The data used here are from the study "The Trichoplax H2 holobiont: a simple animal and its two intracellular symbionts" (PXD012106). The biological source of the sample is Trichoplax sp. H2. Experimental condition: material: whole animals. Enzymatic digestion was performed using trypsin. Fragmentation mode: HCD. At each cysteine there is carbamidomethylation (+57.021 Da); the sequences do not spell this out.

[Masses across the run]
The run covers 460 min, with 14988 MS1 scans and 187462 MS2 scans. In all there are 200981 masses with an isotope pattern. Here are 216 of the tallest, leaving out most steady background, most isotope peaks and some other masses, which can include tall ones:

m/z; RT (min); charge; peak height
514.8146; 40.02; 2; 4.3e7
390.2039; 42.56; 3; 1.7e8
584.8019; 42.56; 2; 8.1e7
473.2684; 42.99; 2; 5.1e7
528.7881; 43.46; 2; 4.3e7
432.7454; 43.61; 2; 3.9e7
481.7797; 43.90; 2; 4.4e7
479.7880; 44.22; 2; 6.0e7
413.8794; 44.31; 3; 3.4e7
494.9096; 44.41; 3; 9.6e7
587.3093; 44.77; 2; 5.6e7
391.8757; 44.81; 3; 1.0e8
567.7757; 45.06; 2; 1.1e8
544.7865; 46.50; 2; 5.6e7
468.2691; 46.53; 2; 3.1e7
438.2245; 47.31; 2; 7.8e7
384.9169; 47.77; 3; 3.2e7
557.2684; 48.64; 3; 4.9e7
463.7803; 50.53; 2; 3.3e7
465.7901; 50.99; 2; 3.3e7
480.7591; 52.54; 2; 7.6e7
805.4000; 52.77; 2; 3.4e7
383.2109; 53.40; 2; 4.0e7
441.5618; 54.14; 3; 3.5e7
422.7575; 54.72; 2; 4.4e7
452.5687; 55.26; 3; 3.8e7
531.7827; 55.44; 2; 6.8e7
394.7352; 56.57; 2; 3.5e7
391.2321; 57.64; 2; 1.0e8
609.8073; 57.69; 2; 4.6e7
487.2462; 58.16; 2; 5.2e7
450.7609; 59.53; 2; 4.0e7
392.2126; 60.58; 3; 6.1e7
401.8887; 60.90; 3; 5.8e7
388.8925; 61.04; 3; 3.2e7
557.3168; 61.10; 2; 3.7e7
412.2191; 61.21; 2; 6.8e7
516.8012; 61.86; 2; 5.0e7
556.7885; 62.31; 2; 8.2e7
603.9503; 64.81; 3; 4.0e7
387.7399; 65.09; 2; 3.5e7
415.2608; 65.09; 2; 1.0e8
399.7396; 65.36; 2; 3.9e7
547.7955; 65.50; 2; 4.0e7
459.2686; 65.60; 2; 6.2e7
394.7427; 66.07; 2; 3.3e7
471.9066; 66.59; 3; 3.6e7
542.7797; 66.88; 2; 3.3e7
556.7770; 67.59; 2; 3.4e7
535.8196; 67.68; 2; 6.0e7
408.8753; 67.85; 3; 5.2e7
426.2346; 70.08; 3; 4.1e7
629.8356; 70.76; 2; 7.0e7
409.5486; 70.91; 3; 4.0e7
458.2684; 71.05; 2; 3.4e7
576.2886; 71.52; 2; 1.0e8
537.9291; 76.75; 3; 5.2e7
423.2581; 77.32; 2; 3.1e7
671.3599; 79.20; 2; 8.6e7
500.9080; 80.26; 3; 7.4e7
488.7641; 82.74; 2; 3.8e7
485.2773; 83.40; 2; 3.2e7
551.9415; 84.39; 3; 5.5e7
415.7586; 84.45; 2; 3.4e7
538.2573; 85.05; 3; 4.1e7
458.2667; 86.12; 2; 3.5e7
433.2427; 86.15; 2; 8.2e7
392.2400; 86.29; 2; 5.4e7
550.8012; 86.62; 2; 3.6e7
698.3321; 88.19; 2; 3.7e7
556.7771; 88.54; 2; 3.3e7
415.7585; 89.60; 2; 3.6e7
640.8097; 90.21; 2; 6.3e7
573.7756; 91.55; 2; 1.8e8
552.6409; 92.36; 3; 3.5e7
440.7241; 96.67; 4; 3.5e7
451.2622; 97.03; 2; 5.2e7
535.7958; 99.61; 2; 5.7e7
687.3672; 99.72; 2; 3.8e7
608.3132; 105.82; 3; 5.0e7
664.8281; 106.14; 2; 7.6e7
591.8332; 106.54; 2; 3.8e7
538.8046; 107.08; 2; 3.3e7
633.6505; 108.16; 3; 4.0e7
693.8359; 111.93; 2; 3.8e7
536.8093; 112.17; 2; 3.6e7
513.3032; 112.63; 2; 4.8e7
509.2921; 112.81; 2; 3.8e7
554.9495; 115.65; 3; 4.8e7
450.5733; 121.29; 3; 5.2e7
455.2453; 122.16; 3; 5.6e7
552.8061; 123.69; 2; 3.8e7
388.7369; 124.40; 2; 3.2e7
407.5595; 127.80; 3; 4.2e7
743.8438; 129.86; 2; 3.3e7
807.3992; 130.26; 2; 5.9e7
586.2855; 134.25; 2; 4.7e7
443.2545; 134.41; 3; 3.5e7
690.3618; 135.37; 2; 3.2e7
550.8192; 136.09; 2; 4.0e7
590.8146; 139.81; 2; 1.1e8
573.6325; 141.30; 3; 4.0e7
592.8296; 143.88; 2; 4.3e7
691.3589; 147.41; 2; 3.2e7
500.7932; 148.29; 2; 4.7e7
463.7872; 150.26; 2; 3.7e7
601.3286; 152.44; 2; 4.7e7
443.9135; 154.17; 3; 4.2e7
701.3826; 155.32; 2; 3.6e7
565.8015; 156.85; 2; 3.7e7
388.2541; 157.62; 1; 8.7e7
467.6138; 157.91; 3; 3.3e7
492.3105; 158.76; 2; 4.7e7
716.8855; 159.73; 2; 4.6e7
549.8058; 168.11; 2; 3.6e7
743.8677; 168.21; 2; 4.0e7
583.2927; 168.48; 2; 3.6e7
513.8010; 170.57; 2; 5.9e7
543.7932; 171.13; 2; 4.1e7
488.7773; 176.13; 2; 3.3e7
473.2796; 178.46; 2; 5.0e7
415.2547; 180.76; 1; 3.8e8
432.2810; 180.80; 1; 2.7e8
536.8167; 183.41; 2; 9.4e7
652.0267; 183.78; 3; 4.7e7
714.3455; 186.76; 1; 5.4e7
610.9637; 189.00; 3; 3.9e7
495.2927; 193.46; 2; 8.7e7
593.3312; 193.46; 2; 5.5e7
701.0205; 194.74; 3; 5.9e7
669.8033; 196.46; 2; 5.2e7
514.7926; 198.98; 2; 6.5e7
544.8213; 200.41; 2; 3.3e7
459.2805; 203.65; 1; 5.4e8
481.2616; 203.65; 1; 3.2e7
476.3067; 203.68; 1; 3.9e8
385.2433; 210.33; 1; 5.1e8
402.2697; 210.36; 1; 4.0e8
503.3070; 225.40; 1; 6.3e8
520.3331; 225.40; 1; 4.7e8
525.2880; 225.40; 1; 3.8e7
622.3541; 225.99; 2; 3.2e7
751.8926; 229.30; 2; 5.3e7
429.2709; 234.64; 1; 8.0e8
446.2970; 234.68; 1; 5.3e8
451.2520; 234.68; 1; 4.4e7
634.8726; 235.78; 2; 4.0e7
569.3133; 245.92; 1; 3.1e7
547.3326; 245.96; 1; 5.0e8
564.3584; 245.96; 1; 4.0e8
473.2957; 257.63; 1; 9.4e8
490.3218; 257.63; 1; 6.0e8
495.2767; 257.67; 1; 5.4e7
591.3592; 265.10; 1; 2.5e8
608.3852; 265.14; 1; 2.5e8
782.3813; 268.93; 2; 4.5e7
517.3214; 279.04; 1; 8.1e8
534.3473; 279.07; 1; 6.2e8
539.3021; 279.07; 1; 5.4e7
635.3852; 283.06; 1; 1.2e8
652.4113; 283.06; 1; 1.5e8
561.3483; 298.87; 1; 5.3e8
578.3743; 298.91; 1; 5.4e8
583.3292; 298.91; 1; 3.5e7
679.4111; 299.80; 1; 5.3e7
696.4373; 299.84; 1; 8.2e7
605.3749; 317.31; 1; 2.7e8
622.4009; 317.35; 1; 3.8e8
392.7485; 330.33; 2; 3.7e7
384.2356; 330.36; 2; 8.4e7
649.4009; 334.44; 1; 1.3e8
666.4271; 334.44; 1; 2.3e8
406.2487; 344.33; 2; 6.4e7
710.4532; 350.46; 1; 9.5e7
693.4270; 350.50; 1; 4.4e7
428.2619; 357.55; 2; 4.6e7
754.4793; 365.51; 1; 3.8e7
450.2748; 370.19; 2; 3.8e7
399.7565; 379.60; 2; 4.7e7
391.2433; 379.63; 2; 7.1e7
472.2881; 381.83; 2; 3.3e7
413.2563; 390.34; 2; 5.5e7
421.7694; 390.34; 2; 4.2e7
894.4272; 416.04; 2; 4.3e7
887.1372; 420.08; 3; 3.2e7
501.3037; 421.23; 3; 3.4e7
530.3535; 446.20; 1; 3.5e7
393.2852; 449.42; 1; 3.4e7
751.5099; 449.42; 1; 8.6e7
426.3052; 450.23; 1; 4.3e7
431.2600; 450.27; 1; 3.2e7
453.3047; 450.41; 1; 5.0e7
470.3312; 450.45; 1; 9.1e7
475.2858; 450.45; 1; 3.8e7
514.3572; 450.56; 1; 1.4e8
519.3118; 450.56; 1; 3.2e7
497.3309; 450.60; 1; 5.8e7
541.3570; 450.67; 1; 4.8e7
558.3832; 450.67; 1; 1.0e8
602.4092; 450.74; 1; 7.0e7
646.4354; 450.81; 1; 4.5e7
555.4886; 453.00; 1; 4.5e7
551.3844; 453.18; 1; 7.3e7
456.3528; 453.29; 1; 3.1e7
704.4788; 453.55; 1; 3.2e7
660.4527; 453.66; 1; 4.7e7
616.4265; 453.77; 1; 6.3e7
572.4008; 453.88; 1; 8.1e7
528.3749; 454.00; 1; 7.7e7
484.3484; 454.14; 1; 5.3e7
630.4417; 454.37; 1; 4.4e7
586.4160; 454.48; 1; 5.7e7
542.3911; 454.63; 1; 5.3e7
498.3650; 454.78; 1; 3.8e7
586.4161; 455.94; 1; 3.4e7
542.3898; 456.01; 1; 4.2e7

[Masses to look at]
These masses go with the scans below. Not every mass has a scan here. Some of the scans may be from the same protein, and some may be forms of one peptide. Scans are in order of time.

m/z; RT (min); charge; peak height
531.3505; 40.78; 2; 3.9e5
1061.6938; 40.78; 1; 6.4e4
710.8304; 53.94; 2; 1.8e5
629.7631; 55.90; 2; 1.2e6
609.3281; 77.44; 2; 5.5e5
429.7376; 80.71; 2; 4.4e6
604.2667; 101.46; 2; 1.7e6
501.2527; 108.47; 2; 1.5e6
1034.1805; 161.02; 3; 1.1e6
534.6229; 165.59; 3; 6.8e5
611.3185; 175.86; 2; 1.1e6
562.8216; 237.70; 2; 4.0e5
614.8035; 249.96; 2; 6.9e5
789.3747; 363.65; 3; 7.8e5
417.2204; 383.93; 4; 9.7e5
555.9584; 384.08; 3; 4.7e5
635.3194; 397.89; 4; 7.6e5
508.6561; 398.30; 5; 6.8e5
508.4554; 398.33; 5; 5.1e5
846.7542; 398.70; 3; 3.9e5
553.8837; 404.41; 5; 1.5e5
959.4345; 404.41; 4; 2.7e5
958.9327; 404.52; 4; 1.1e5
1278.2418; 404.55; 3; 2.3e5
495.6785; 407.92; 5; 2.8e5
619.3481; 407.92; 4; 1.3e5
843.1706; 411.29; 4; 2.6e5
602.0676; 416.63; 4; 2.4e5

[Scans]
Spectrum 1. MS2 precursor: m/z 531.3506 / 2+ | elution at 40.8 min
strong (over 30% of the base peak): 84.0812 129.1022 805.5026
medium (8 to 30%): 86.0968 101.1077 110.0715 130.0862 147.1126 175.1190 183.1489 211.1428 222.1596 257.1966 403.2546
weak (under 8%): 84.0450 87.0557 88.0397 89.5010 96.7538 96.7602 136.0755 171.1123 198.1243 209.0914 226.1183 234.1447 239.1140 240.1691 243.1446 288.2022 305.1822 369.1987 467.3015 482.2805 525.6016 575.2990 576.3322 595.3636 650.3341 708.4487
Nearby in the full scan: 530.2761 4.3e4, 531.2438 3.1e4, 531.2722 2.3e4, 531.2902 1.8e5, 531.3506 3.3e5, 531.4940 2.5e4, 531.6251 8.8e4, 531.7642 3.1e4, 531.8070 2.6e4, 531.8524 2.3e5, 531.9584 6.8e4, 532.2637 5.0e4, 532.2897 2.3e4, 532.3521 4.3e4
Peak identities: 175.1190 y1 +R, 369.1987 y3 +GH, 482.2805 y4 +I, 595.3636 y5 +I, 708.4487 y6 +L, 805.5026 y7 +P, 403.2546 y7(2+), 467.3015 y8(2+) +K, 257.1966 b2 +KK, 240.1691 b2-NH3, 101.1077 a1, 84.0812 K-NH3 immonium, 86.0968 L/I immonium, 110.0715 H immonium
ID: KKPLIIGHR (99%)

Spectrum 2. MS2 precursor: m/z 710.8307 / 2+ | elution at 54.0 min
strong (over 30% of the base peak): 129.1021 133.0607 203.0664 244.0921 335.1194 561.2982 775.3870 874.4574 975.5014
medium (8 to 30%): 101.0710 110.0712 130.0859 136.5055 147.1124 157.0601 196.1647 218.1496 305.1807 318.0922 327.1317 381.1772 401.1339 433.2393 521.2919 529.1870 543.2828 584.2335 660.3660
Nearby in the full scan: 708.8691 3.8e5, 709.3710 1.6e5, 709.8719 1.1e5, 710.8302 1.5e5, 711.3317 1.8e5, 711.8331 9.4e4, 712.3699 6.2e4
Peak identities: 147.1124 y1 +K, 218.1496 y2 +A, 305.1807 y3 +S, 433.2393 y4 +Q, 561.2982 y5 +Q, 660.3660 y6 +V, 775.3870 y7 +D, 874.4574 y8 +V, 975.5014 y9 +T, 203.0664 b2 +SD, 318.0922 b3 +D, 129.1021 y1-H2O, 130.0859 y1-NH3, 543.2828 y5-H2O, 529.1870 b5-H2O, 244.0921 internal DQ, 101.0710 Q immonium
ID: SDDQTVDVQQSAK (99%)

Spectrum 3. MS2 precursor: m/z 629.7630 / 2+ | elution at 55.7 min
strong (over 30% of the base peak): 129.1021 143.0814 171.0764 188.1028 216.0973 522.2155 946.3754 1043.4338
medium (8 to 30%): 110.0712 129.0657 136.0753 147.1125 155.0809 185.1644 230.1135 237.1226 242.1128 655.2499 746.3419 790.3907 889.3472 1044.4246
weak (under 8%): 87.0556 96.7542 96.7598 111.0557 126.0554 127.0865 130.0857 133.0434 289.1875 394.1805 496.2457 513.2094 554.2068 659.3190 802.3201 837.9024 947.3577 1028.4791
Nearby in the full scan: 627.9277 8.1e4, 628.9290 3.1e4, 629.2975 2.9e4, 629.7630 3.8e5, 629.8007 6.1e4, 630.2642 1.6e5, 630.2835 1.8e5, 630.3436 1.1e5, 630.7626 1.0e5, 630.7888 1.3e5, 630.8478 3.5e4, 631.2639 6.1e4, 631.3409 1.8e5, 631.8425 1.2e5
Peak identities: nothing assigned
ID: no reliable match

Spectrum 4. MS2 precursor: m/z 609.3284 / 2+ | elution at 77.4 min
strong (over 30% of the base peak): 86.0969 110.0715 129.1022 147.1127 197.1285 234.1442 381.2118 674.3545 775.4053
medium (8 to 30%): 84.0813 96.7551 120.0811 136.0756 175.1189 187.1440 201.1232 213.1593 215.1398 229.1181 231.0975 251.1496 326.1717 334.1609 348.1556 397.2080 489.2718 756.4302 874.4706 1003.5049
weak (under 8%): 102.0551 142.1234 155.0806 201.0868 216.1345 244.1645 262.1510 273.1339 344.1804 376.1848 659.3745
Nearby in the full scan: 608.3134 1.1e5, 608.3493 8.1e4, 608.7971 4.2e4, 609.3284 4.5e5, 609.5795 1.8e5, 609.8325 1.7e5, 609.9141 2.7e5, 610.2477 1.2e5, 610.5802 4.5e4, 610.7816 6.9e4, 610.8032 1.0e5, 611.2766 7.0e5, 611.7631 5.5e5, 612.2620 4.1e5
Peak identities: 175.1189 y1 +R, 262.1510 y2 +S, 489.2718 y4 +NL, 674.3545 y6 +GQ, 775.4053 y7 +T, 874.4706 y8 +V, 1003.5049 y9 +E, 215.1398 b2 +IT, 344.1804 b3 +E, 197.1285 b2-H2O, 326.1717 b3-H2O, 187.1440 a2, 201.1232 internal VT, 229.1181 internal EV, 231.0975 internal TE, 86.0969 L/I immonium, 102.0551 E immonium
ID: ITEVTGQNLSR (99%)

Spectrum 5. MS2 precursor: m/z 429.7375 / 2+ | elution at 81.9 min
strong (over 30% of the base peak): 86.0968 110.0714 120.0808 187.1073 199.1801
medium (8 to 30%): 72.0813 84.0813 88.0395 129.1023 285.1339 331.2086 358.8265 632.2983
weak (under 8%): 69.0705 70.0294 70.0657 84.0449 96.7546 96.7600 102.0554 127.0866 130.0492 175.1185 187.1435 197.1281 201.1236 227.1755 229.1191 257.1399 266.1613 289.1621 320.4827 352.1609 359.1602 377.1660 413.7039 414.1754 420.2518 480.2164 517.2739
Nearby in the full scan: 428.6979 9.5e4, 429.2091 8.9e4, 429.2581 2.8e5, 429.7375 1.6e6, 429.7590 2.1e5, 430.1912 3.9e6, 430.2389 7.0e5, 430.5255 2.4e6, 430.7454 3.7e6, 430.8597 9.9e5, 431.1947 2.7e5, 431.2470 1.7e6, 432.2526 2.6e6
Peak identities: nothing assigned
ID: unassigned

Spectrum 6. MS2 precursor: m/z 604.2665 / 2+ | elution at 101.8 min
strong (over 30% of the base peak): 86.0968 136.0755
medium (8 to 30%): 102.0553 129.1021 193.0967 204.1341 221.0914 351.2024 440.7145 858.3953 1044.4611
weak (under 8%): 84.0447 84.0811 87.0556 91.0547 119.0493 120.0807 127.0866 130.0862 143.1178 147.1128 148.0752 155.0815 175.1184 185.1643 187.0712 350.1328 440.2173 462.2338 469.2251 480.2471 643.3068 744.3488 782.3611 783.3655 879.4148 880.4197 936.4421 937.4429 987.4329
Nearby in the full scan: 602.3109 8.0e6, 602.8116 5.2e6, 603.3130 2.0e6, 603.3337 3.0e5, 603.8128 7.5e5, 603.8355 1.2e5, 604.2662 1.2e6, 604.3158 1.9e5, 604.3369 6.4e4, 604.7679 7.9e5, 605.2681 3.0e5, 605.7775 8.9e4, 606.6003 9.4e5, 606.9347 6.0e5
Peak identities: 147.1128 y1 +K, 204.1341 y2 +G, 351.2024 y3 +F, 480.2471 y4 +E, 643.3068 y5 +Y, 744.3488 y6 +T, 858.3953 y7 +N, 987.4329 y8 +E, 1044.4611 y9 +G, 221.0914 b2 +YG, 350.1328 b3 +E, 129.1021 y1-H2O, 130.0862 y1-NH3, 462.2338 y4-H2O, 193.0967 a2, 187.0712 internal GE, 84.0447 E-H2O immonium, 84.0811 K-NH3 immonium, 87.0556 N immonium, 102.0553 E immonium, 120.0807 F immonium, 136.0755 Y immonium
ID: YGENTYEFGK (99%)

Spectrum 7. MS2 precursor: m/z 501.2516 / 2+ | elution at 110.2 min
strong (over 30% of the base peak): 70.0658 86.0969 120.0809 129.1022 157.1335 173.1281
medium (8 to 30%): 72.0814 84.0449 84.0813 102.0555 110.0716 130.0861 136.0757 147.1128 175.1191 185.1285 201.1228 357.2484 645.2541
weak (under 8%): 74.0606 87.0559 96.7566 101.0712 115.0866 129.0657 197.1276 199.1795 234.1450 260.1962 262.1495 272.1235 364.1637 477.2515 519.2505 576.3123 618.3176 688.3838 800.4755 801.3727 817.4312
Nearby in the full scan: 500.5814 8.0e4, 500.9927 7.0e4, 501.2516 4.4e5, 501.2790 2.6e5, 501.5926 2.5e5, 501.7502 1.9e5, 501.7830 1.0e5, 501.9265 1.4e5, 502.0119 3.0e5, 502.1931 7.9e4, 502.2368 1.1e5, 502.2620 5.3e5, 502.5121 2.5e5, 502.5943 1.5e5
Peak identities: 147.1128 y1 +K, 234.1450 y2 +S, 801.3727 y6, 201.1228 b2 +SI, 129.1022 y1-H2O, 130.0861 y1-NH3, 173.1281 a2, 84.0449 E-H2O immonium, 84.0813 K-NH3 immonium, 86.0969 L/I immonium, 101.0712 Q immonium, 102.0555 E immonium, 120.0809 F immonium, 136.0757 Y immonium
ID: SIFQEYSK (90%)

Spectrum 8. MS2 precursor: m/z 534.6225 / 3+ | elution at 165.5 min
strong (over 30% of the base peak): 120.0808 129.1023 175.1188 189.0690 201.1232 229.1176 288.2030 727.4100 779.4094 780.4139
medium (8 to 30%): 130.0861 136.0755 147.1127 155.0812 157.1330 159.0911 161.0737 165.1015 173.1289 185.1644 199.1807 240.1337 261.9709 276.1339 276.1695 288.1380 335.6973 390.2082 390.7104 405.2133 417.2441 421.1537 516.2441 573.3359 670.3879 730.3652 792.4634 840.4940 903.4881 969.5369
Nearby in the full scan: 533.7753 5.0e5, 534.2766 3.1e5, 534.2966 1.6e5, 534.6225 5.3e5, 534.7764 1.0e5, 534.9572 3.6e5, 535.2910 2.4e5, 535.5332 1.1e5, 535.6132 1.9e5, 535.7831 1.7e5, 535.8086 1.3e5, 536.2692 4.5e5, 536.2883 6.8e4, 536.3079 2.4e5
Peak identities: nothing assigned
ID: no confident match

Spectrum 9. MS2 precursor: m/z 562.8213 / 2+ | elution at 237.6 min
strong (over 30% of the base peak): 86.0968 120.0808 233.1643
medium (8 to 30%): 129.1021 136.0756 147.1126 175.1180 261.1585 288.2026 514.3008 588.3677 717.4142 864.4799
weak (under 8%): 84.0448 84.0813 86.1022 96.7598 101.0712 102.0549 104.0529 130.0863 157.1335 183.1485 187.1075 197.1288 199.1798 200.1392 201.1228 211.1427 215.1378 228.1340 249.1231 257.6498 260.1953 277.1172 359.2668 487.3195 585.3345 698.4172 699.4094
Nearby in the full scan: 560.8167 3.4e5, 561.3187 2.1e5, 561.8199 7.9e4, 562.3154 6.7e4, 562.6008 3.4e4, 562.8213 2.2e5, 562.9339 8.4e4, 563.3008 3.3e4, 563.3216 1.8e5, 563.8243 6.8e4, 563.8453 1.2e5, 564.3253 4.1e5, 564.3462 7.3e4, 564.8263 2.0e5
Peak identities: 147.1126 y1 +K, 260.1953 y2 +L, 359.2668 y3 +V, 487.3195 y5 +GA, 588.3677 y6 +T, 717.4142 y7 +E, 864.4799 y8 +F, 261.1585 b2 +FL, 129.1021 y1-H2O, 130.0863 y1-NH3, 699.4094 y7-H2O, 233.1643 a2, 228.1340 internal GAV, 249.1231 internal FE-CO, 277.1172 internal FE, 84.0448 E-H2O immonium, 84.0813 K-NH3 immonium, 86.0968 L/I immonium, 102.0549 E immonium, 120.0808 F immonium
ID: FLFETGAVLK (99%)

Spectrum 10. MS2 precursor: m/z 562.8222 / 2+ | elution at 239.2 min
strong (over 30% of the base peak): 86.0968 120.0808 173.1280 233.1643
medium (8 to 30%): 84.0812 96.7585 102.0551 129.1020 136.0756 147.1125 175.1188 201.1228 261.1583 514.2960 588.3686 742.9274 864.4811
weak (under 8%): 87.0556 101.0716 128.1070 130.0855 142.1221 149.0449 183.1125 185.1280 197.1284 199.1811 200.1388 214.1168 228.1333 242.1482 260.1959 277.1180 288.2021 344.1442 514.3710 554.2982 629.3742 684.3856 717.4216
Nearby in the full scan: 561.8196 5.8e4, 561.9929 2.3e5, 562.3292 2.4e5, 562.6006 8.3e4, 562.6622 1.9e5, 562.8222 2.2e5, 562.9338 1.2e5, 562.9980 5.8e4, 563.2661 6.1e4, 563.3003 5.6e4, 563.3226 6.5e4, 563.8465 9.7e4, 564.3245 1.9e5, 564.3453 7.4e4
The same precursor as scan 9, but 2 min later. The peaks in common include scan 9's b2, y1, y2, y6 and y8.
Peak identities: 147.1125 y1 +K, 260.1959 y2 +L, 588.3686 y6, 864.4811 y8 +FE, 261.1583 b2 +FL, 129.1020 y1-H2O, 130.0855 y1-NH3, 233.1643 a2, 228.1333 internal GAV, 277.1180 internal FE, 84.0812 K-NH3 immonium, 86.0968 L/I immonium, 102.0551 E immonium, 120.0808 F immonium
ID: FLFETGAVLK (98%)

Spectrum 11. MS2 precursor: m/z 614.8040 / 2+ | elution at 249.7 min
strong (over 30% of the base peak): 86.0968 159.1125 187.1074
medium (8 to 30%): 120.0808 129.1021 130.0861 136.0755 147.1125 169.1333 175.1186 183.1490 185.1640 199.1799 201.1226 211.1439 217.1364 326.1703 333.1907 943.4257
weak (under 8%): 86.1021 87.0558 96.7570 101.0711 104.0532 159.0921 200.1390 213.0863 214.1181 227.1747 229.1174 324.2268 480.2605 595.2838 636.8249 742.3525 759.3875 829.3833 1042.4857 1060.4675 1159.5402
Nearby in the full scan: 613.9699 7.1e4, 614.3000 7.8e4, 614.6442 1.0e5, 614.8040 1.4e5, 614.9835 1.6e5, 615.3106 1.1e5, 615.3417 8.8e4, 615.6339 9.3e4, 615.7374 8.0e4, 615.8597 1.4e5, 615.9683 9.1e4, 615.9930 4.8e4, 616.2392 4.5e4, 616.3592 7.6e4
Peak identities: 147.1125 y1 +K, 333.1907 y2 +W, 480.2605 y3 +F, 595.2838 y4 +D, 742.3525 y5 +F, 829.3833 y6 +S, 943.4257 y7 +N, 1042.4857 y8 +V, 187.1074 b2 +SV, 129.1021 y1-H2O, 130.0861 y1-NH3, 159.1125 a2, 87.0558 N immonium, 120.0808 F immonium, 159.0921 W immonium
ID: SVVNSFDFWK (99%)

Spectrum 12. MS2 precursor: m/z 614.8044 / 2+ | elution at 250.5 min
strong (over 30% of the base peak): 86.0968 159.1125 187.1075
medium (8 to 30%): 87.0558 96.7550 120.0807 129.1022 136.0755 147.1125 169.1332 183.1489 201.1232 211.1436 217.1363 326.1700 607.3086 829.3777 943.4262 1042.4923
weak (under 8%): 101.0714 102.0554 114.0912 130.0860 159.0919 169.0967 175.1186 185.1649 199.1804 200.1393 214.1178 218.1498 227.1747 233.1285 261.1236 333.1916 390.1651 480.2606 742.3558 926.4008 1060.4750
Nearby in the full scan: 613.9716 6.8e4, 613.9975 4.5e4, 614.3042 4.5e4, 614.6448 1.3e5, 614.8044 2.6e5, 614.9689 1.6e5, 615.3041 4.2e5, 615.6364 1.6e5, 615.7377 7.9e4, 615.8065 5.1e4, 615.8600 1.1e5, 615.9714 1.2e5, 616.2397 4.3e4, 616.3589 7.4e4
Same precursor as scan 11. The peaks in common include scan 11's b2, y1, y2, y3, y5, y6, y7 and y8.
Peak identities: 147.1125 y1 +K, 333.1916 y2 +W, 480.2606 y3 +F, 742.3558 y5 +FD, 829.3777 y6 +S, 943.4262 y7 +N, 1042.4923 y8 +V, 187.1075 b2 +SV, 129.1022 y1-H2O, 130.0860 y1-NH3, 926.4008 y7-NH3, 169.0967 b2-H2O, 159.1125 a2, 214.1178 internal VN, 87.0558 N immonium, 120.0807 F immonium, 159.0919 W immonium
ID: SVVNSFDFWK (99%)

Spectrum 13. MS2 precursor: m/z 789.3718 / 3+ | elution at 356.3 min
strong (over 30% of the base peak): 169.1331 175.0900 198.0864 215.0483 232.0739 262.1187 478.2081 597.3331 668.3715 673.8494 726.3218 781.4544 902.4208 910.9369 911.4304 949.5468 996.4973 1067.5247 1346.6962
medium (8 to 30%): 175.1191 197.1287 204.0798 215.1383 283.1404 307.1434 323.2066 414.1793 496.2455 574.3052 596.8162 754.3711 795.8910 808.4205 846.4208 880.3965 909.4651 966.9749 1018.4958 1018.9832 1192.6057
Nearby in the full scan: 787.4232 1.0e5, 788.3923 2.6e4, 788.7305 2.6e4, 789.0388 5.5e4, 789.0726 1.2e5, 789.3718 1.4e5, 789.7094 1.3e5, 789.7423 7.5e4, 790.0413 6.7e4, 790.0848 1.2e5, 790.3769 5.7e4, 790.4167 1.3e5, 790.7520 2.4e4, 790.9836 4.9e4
Peak identities: 262.1187 y4(2+), 880.3965 y7 +EID, 726.3218 y12(2+), 911.4304 y15(2+) +EQI, 1018.4958 y17(2+) +TI, 496.2455 y8-NH3(2+), 902.4208 y15-H2O(2+), 414.1793 b4-H2O, 175.0900 a2
ID: MAQTIEQIDAQEKEIDNMMK (90%)

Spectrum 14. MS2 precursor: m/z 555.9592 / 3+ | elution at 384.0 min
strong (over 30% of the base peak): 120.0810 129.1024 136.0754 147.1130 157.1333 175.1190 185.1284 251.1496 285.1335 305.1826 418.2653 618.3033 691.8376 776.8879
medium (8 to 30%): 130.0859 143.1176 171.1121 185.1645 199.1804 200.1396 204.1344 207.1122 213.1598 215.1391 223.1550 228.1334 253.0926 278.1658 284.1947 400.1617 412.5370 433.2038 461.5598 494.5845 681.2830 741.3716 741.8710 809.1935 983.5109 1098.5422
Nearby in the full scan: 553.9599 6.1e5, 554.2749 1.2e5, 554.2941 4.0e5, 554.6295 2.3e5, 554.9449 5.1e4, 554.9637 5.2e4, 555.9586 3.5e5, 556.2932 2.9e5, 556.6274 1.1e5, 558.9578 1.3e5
Peak identities: 147.1130 y1 +K, 204.1344 y2 +G, 305.1826 y3 +T, 418.2653 y4 +L, 278.1658 y5(2+) +H, 983.5109 y9, 1098.5422 y10 +D, 618.3033 y11(2+) +H, 691.8376 y12(2+) +F, 461.5598 y12(3+), 741.3716 y13(2+) +V, 494.5845 y13(3+), 776.8879 y14(2+) +A, 185.1284 b2 +LA, 284.1947 b3 +V, 129.1024 y1-H2O, 130.0859 y1-NH3, 157.1333 a2, 143.1176 internal AV-CO, 171.1121 internal AV, 215.1391 internal LT, 223.1550 internal HL-CO, 251.1496 internal HL, 253.0926 internal HD, 285.1335 internal FH, 400.1617 internal FHD, 120.0810 F immonium, 741.8710 y13(2+)+i
ID: LAVFHDADLEHLTGK (99%)

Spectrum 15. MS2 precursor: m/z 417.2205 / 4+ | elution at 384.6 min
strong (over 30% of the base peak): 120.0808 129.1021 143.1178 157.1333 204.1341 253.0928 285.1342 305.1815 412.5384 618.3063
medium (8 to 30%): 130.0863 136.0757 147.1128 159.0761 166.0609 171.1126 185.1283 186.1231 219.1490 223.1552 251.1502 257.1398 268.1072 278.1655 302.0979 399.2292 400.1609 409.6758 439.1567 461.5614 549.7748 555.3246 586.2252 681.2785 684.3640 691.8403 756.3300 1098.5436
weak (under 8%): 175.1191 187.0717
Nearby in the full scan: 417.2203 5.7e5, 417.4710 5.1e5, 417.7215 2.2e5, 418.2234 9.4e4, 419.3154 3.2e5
Same neutral mass as scan 14, in a different charge state. Shared peaks include that scan's y1, y2, y3, y5(2+), y10, y11(2+), y12(2+) and y12(3+).
Peak identities: 147.1128 y1 +K, 204.1341 y2 +G, 305.1815 y3 +T, 555.3246 y5 +HL, 278.1655 y5(2+), 684.3640 y6 +E, 399.2292 y7(2+) +L, 1098.5436 y10 +DAD, 549.7748 y10(2+), 618.3063 y11(2+) +H, 412.5384 y11(3+), 691.8403 y12(2+) +F, 461.5614 y12(3+), 185.1283 b2 +LA, 129.1021 y1-H2O, 130.0863 y1-NH3, 186.1231 y2-H2O, 157.1333 a2, 143.1178 internal AV-CO, 159.0761 internal TG, 171.1126 internal AV, 187.0717 internal DA, 223.1552 internal HL-CO, 251.1502 internal HL, 253.0928 internal HD, 257.1398 internal FH-CO, 285.1342 internal FH, 302.0979 internal DAD, 400.1609 internal FHD, 439.1567 internal HDAD, 120.0808 F immonium
ID: LAVFHDADLEHLTGK (99%)

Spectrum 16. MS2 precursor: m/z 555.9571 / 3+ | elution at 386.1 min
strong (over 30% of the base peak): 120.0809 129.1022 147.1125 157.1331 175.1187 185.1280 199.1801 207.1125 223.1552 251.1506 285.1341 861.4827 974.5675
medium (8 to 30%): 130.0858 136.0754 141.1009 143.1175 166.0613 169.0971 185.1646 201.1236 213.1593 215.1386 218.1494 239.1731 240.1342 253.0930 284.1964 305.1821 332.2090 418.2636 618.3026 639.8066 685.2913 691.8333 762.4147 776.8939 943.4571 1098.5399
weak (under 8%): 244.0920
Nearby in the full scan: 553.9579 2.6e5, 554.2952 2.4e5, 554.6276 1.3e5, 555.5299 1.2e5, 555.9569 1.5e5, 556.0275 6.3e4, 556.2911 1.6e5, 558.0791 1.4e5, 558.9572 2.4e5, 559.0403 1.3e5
The same neutral mass as scan 15, in a different charge state, but 2 min later. Recurring here: that scan's b2, y1, y3, y10, y11(2+) and y12(2+).
Peak identities: 147.1125 y1 +K, 305.1821 y3 +TG, 418.2636 y4 +L, 1098.5399 y10, 618.3026 y11(2+) +H, 691.8333 y12(2+) +F, 776.8939 y14(2+) +AV, 185.1280 b2 +LA, 284.1964 b3 +V, 129.1022 y1-H2O, 130.0858 y1-NH3, 201.1236 y4-NH3(2+), 157.1331 a2, 120.0809 F immonium
ID: LAVFHDADLEHLTGK (99%)

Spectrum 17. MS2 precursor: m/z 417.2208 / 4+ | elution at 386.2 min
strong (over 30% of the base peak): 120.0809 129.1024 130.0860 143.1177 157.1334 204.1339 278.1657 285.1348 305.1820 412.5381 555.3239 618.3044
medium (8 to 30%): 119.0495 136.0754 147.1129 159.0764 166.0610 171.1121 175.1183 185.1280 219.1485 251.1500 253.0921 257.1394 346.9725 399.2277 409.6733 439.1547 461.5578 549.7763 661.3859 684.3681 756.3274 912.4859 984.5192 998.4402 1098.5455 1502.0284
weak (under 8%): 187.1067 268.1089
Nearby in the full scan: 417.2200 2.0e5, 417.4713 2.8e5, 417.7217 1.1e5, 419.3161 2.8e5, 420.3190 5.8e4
Same precursor as scan 15, but 2 min later. The peaks in common include scan 15's y5(2+), y6, y7(2+), y10, y10(2+), y11(2+), y11(3+) and y12(3+).
Peak identities: 147.1129 y1 +K, 204.1339 y2 +G, 305.1820 y3 +T, 555.3239 y5 +HL, 278.1657 y5(2+), 684.3681 y6 +E, 399.2277 y7(2+) +L, 912.4859 y8 +D, 1098.5455 y10 +DA, 549.7763 y10(2+), 618.3044 y11(2+) +H, 412.5381 y11(3+), 461.5578 y12(3+) +F, 185.1280 b2 +LA, 129.1024 y1-H2O, 130.0860 y1-NH3, 187.1067 y2-NH3, 157.1334 a2, 143.1177 internal AV-CO, 159.0764 internal TG, 171.1121 internal AV, 251.1500 internal HL, 253.0921 internal HD, 257.1394 internal FH-CO, 285.1348 internal FH, 439.1547 internal HDAD, 120.0809 F immonium
ID: LAVFHDADLEHLTGK (99%)

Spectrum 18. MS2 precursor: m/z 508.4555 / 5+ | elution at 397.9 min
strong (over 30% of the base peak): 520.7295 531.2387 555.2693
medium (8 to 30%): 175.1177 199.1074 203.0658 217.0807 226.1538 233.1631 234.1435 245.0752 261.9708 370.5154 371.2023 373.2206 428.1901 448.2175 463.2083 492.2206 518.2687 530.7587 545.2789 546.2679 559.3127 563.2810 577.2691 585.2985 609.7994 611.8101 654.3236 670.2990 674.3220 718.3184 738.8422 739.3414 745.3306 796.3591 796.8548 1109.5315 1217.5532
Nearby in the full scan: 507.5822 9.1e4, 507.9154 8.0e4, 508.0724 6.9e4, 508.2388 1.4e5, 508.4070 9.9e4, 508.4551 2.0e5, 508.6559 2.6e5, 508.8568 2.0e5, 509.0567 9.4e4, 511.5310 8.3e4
Peak identities: 234.1435 y2 +SK, 371.2023 y3 +H, 518.2687 y4 +F, 1109.5315 y9, 555.2693 y9(2+), 370.5154 y9(3+), 611.8101 y10(2+) +I, 226.1538 b2 +KP, 373.2206 b3 +F, 585.2985 b5 +PD, 745.3306 b6 +C, 1217.5532 b12, 674.3220 b19(3+), 546.2679 y9-H2O(2+), 217.0807 internal ED-CO, 245.0752 internal ED, 739.3414 internal PEDHLF
ID: KPFPDCVSGATGVIPEDHLFHSK (90%)

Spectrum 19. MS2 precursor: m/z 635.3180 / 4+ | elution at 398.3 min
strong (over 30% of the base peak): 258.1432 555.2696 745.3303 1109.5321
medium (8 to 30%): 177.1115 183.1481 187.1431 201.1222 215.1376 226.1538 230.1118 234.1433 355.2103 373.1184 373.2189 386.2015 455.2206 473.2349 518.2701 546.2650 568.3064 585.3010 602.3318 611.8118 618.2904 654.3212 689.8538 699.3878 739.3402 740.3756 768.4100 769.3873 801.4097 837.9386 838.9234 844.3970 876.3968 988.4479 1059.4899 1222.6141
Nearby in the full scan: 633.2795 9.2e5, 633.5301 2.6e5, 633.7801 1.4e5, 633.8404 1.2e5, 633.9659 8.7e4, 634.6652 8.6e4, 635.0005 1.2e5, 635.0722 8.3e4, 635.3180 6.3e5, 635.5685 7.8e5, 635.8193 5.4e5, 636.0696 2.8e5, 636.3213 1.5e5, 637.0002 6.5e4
Same neutral mass as scan 18, in a different charge state and at about the same time. The peaks in common include that scan's b3, b5, b6, y2, y4, y9, y9(2+) and y10(2+).
Peak identities: 234.1433 y2 +SK, 518.2701 y4 +FH, 768.4100 y6 +HL, 1109.5321 y9 +PED, 555.2696 y9(2+), 1222.6141 y10 +I, 611.8118 y10(2+), 689.8538 y12(2+) +GV, 740.3756 y13(2+) +T, 226.1538 b2 +KP, 373.2189 b3 +F, 585.3010 b5 +PD, 745.3303 b6 +C, 844.3970 b7 +V, 988.4479 b9 +SG, 1059.4899 b10 +A, 546.2650 y9-H2O(2+), 838.9234 y16-H2O(2+), 355.2103 b3-H2O, 230.1118 internal GAT, 258.1432 internal TGV, 373.1184 internal PDC, 739.3402 internal PEDHLF
ID: KPFPDCVSGATGVIPEDHLFHSK (99%)

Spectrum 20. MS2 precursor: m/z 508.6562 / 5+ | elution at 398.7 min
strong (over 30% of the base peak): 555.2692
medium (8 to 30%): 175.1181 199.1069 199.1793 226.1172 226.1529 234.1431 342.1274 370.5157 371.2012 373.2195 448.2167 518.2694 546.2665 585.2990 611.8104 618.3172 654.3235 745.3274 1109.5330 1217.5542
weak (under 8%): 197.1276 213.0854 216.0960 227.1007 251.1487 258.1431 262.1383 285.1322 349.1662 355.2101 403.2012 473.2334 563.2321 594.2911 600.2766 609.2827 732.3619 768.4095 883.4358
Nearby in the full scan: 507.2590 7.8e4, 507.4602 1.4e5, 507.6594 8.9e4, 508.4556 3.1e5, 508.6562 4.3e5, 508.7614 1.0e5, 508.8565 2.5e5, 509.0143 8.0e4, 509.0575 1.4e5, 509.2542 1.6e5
Peak identities: 234.1431 y2 +SK, 371.2012 y3 +H, 518.2694 y4 +F, 768.4095 y6 +HL, 883.4358 y7 +D, 1109.5330 y9 +PE, 555.2692 y9(2+), 370.5157 y9(3+), 611.8104 y10(2+) +I, 226.1529 b2 +KP, 373.2195 b3 +F, 585.2990 b5 +PD, 745.3274 b6 +C, 1217.5542 b12, 609.2827 b12(2+), 546.2665 y9-H2O(2+), 355.2101 b3-H2O, 600.2766 b12-H2O(2+), 199.1069 internal PE-CO, 213.0854 internal PD, 216.0960 internal SGA, 227.1007 internal PE, 251.1487 internal HL, 258.1431 internal TGV, 285.1322 internal FH, 342.1274 internal PED
ID: KPFPDCVSGATGVIPEDHLFHSK at M+1 (99%)

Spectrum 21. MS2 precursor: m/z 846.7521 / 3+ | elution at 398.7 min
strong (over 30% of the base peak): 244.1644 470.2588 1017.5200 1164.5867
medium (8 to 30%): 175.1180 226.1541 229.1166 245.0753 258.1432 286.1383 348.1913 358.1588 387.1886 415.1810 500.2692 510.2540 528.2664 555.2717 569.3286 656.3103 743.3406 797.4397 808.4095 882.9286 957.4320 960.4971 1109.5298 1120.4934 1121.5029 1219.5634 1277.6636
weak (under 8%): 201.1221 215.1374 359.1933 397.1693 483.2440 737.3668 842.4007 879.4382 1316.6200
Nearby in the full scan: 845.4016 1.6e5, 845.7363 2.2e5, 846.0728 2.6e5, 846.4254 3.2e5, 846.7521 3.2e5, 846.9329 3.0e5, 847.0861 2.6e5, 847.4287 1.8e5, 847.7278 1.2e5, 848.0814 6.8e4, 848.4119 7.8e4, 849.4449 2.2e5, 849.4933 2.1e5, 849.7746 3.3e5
The same neutral mass as scan 18, in a different charge state. The peaks in common include scan 18's b2, y9 and y9(2+).
Peak identities: 1109.5298 y9, 555.2717 y9(2+), 226.1541 b2 +KP, 1316.6200 b13, 500.2692 y4-H2O
ID: KPFPDCVSGATGVIPEDHLFHSK (60%)

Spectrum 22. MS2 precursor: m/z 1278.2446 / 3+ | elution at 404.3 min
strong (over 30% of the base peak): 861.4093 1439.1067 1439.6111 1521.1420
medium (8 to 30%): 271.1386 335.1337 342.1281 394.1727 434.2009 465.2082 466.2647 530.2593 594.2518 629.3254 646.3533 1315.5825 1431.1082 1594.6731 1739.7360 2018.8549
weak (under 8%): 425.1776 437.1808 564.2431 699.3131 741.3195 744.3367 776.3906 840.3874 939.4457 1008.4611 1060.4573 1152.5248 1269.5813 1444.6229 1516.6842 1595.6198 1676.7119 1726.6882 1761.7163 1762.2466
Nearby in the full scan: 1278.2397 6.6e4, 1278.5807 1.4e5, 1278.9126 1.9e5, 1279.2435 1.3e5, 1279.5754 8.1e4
Peak identities: 394.1727 y3 +CSK, 465.2082 y4 +A, 594.2518 y5 +E, 861.4093 y8 +PGL, 1008.4611 y9 +F, 1152.5248 y11 +GS, 1315.5825 y12 +Y, 1444.6229 y13 +E, 1739.7360 y16 +SHA, 1439.1067 y26(2+), 646.3533 b6, 466.2647 b5-NH3, 629.3254 b6-NH3, 776.3906 b7-NH3, 939.4457 b8-NH3, 271.1386 internal VGN, 335.1337 internal GNY, 342.1281 internal PDE, 425.1776 internal NYF, 434.2009 internal VGNY, 1439.6111 y26(2+)+i
ID: LVVGNYFYPDEFQAATYDSHAEYGSFPGLEACSK (90%)

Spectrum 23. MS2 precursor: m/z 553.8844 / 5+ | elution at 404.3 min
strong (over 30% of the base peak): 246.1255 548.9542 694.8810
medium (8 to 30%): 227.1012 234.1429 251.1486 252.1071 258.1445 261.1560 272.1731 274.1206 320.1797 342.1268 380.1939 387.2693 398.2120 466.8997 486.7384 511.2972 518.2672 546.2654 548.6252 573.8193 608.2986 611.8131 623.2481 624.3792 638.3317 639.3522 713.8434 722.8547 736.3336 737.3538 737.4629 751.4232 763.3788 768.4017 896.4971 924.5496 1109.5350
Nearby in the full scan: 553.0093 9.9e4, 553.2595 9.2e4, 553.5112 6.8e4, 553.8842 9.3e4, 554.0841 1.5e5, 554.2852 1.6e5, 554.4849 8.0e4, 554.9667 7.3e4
Compared with scan 19, this peptide measures about 227.14 Da heavier. Recurring here: scan 19's y2, y4, y6, y9 and y10(2+).
Peak identities: 234.1429 y2 +SK, 518.2672 y4 +FH, 768.4017 y6 +HL, 1109.5350 y9 +PED, 611.8131 y10(2+) +I, 486.7384 b8(2+), 608.2986 b11(2+) +VSG, 722.8547 b14(2+) +ATG, 546.2654 y9-H2O(2+), 398.2120 b7-NH3(2+), 713.8434 b14-H2O(2+), 763.3788 b15-H2O(2+), 258.1445 internal TGV, 342.1268 internal PED
ID: ARKPFPDCVSGATGVIPEDHLFHSK (90%)

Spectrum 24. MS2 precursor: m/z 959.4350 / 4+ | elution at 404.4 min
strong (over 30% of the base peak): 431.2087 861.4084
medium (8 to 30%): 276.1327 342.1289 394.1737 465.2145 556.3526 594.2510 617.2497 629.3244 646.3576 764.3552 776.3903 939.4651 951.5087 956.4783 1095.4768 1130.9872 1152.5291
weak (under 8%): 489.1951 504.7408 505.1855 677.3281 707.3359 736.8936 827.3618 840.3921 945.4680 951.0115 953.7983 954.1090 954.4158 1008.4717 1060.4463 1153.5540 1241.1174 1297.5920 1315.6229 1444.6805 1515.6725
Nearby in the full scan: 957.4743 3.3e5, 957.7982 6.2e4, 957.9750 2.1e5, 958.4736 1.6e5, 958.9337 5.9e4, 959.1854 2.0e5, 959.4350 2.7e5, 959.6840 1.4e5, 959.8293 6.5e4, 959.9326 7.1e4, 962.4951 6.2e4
Peak identities: 394.1737 y3 +CSK, 465.2145 y4 +A, 594.2510 y5 +E, 707.3359 y6 +L, 764.3552 y7 +G, 861.4084 y8 +P, 431.2087 y8(2+), 1008.4717 y9 +F, 504.7408 y9(2+), 1152.5291 y11 +GS, 1515.6725 y14 +AEY, 1095.4768 y20(2+), 1130.9872 y21(2+) +A, 646.3576 b6, 956.4783 b8 +FY, 1297.5920 b11 +PDE, 1444.6805 b12 +F, 629.3244 b6-NH3, 776.3903 b7-NH3, 939.4651 b8-NH3, 954.4158 prec-H2O(4+), 276.1327 internal FQ, 342.1289 internal PDE, 489.1951 internal PDEF, 617.2497 internal PDEFQ
ID: LVVGNYFYPDEFQAATYDSHAEYGSFPGLEACSK at M+2 (90%)

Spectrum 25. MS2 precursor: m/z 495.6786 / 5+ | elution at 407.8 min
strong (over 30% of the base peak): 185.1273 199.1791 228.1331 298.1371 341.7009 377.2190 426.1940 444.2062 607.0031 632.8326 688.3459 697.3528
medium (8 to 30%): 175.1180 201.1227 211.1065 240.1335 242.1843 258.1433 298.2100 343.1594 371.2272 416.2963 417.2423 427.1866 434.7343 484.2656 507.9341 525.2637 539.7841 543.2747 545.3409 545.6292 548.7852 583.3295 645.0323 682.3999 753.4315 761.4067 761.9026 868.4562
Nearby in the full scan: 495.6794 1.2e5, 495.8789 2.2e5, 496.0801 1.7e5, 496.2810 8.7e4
Peak identities: 416.2963 y3 +LRK, 545.3409 y4 +E, 682.3999 y5 +H, 341.7009 y5(2+), 753.4315 y6 +A, 377.2190 y6(2+), 868.4562 y7 +D, 434.7343 y7(2+), 484.2656 y8(2+) +V, 548.7852 y9(2+) +E, 632.8326 y11(2+) +PA, 697.3528 y12(2+) +E, 761.4067 y13(2+) +K, 507.9341 y13(3+), 545.6292 y14(3+) +L, 583.3295 y15(3+) +L, 607.0031 y16(3+) +A, 228.1331 b2 +VQ, 343.1594 b3 +D, 444.2062 b4 +T, 543.2747 b5 +V, 539.7841 y9-H2O(2+), 688.3459 y12-H2O(2+), 211.1065 b2-NH3, 426.1940 b4-H2O, 525.2637 b5-H2O, 185.1273 internal LA, 201.1227 internal TV, 240.1335 internal KE-H2O, 242.1843 internal LK, 258.1433 internal KE, 298.1371 internal EPA, 298.2100 internal LAL, 371.2272 internal LKE, 761.9026 y13(2+)+i
ID: VQDTVLALLKEPAEVDAHELRK (99%)

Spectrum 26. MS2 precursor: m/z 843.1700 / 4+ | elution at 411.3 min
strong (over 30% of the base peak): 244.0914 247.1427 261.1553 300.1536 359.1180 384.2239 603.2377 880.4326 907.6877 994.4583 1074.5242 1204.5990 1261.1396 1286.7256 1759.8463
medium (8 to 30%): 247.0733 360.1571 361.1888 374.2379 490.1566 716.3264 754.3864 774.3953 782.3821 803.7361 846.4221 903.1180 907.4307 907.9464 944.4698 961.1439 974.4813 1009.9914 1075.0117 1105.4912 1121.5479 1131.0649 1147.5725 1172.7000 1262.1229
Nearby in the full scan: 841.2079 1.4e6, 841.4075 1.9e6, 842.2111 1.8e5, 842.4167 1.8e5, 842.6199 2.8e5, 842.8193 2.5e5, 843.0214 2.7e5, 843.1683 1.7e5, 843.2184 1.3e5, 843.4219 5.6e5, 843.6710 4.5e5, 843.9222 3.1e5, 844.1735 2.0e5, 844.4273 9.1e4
Peak identities: 261.1553 y2 +NK, 374.2379 y3 +I, 782.3821 y6 +MNY, 994.4583 y8 +PD, 774.3953 y13(2+), 1759.8463 y15 +PD, 880.4326 y15(2+), 944.4698 y16(2+) +K, 1009.9914 y17(2+) +M, 1074.5242 y18(2+) +E, 1131.0649 y19(2+) +I, 754.3864 y19(3+), 1204.5990 y20(2+) +F, 1261.1396 y21(2+) +I, 247.1427 b2 +FV, 361.1888 b3 +N, 1105.4912 y9-NH3, 244.0914 internal NE, 247.0733 internal DM, 359.1180 internal NED, 360.1571 internal DML, 490.1566 internal NEDM
ID: FVNEDMLIFIEMKPDTPVKQPDMNYINK (99%)

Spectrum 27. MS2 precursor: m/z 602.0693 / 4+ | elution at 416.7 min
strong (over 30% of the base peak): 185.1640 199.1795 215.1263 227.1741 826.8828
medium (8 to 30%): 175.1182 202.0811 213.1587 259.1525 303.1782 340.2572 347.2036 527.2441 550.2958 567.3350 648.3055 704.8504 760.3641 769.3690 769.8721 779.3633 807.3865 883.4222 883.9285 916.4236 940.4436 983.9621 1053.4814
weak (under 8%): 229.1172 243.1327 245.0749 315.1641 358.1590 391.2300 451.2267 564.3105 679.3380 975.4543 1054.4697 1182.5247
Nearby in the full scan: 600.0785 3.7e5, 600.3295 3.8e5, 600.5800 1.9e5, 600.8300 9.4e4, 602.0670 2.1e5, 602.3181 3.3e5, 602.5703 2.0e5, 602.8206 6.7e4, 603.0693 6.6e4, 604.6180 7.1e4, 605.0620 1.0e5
Peak identities: 175.1182 y1 +R, 550.2958 y4 +FLD, 779.3633 y6 +ND, 916.4236 y7 +H, 1053.4814 y8 +H, 527.2441 y8(2+), 1182.5247 y9 +E, 648.3055 y10(2+) +L, 704.8504 y11(2+) +L, 769.3690 y12(2+) +E, 826.8828 y13(2+) +D, 883.4222 y14(2+) +I, 940.4436 y15(2+) +N, 983.9621 y16(2+) +S, 227.1741 b2 +LL, 340.2572 b3 +L, 760.3641 y12-H2O(2+), 975.4543 y16-NH3(2+), 199.1795 a2, 185.1640 internal LV-CO, 202.0811 internal SN, 213.1587 internal LV, 229.1172 internal ID, 243.1327 internal EL, 245.0749 internal DE, 315.1641 internal SNI, 358.1590 internal IDE, 769.8721 y12(2+)+i, 883.9285 y14(2+)+i
ID: LLLVSNIDELLEHHNDFLDR (99%)

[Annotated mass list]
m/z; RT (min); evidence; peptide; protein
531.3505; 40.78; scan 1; KKPLIIGHR; GP-PDE domain-containing protein (B3RWH2)
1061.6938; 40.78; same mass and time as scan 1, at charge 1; KKPLIIGHR; GP-PDE domain-containing protein (B3RWH2)
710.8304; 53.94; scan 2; SDDQTVDVQQSAK; Annexin (B3S9E5)
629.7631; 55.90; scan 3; unassigned; -
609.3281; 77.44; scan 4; ITEVTGQNLSR; Gamma-tubulin complex component (B3RRP8)
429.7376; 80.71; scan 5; unassigned; -
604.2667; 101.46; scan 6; YGENTYEFGK; GP-PDE domain-containing protein (B3RWH2)
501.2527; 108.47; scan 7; SIFQEYSK; Annexin (B3S9E5)
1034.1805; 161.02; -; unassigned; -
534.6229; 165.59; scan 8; unassigned; -
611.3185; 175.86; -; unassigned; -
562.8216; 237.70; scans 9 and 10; FLFETGAVLK; GP-PDE domain-containing protein (B3RWH2)
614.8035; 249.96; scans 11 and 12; SVVNSFDFWK; GP-PDE domain-containing protein (B3RWH2)
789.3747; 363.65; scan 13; MAQTIEQIDAQEKEIDNMMK; GP-PDE domain-containing protein (B3RWH2)
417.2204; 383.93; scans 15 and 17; LAVFHDADLEHLTGK; GP-PDE domain-containing protein (B3RWH2)
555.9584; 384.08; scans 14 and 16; LAVFHDADLEHLTGK; GP-PDE domain-containing protein (B3RWH2)
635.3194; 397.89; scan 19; KPFPDCVSGATGVIPEDHLFHSK; GP-PDE domain-containing protein (B3RWH2)
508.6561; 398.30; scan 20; KPFPDCVSGATGVIPEDHLFHSK at M+1; GP-PDE domain-containing protein (B3RWH2)
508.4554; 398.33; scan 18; KPFPDCVSGATGVIPEDHLFHSK; GP-PDE domain-containing protein (B3RWH2)
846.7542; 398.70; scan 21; KPFPDCVSGATGVIPEDHLFHSK (uncertain); GP-PDE domain-containing protein (B3RWH2), if the peptide is right
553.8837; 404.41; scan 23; ARKPFPDCVSGATGVIPEDHLFHSK; GP-PDE domain-containing protein (B3RWH2)
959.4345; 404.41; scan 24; LVVGNYFYPDEFQAATYDSHAEYGSFPGLEACSK at M+2; GP-PDE domain-containing protein (B3RWH2)
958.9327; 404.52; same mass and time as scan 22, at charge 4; LVVGNYFYPDEFQAATYDSHAEYGSFPGLEACSK; GP-PDE domain-containing protein (B3RWH2)
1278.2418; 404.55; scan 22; LVVGNYFYPDEFQAATYDSHAEYGSFPGLEACSK; GP-PDE domain-containing protein (B3RWH2)
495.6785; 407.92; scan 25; VQDTVLALLKEPAEVDAHELRK; Annexin (B3S9E5)
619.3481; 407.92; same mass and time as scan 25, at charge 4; VQDTVLALLKEPAEVDAHELRK; Annexin (B3S9E5)
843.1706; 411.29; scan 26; FVNEDMLIFIEMKPDTPVKQPDMNYINK; GP-PDE domain-containing protein (B3RWH2)
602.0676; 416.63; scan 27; LLLVSNIDELLEHHNDFLDR; Gamma-tubulin complex component (B3RRP8)

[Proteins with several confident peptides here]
- Scans 1, 6, 9, 10, 11, 12, 13, 14, 15, 16, 17, 18, 19, 20, 22, 23, 24 and 26: 10 peptides of GP-PDE domain-containing protein (TRIADDRAFT_56748, B3RWH2, Trichoplax adhaerens). These scans cover residues 135-144, 158-185, 203-212, 223-256, 267-276, 321-340, 361-394 and 432-446 of its 501 residues. Scan 21 may belong here too.
- Scans 2, 7 and 25: 3 peptides of Annexin (TRIADDRAFT_38333, B3S9E5, Trichoplax adhaerens). These scans cover residues 50-71, 135-147 and 181-188 of its 292 residues.
- Scans 4 and 27: 2 peptides of Gamma-tubulin complex component (TRIADDRAFT_23299, B3RRP8, Trichoplax adhaerens). These scans cover residues 721-740 and 783-793 of its 952 residues.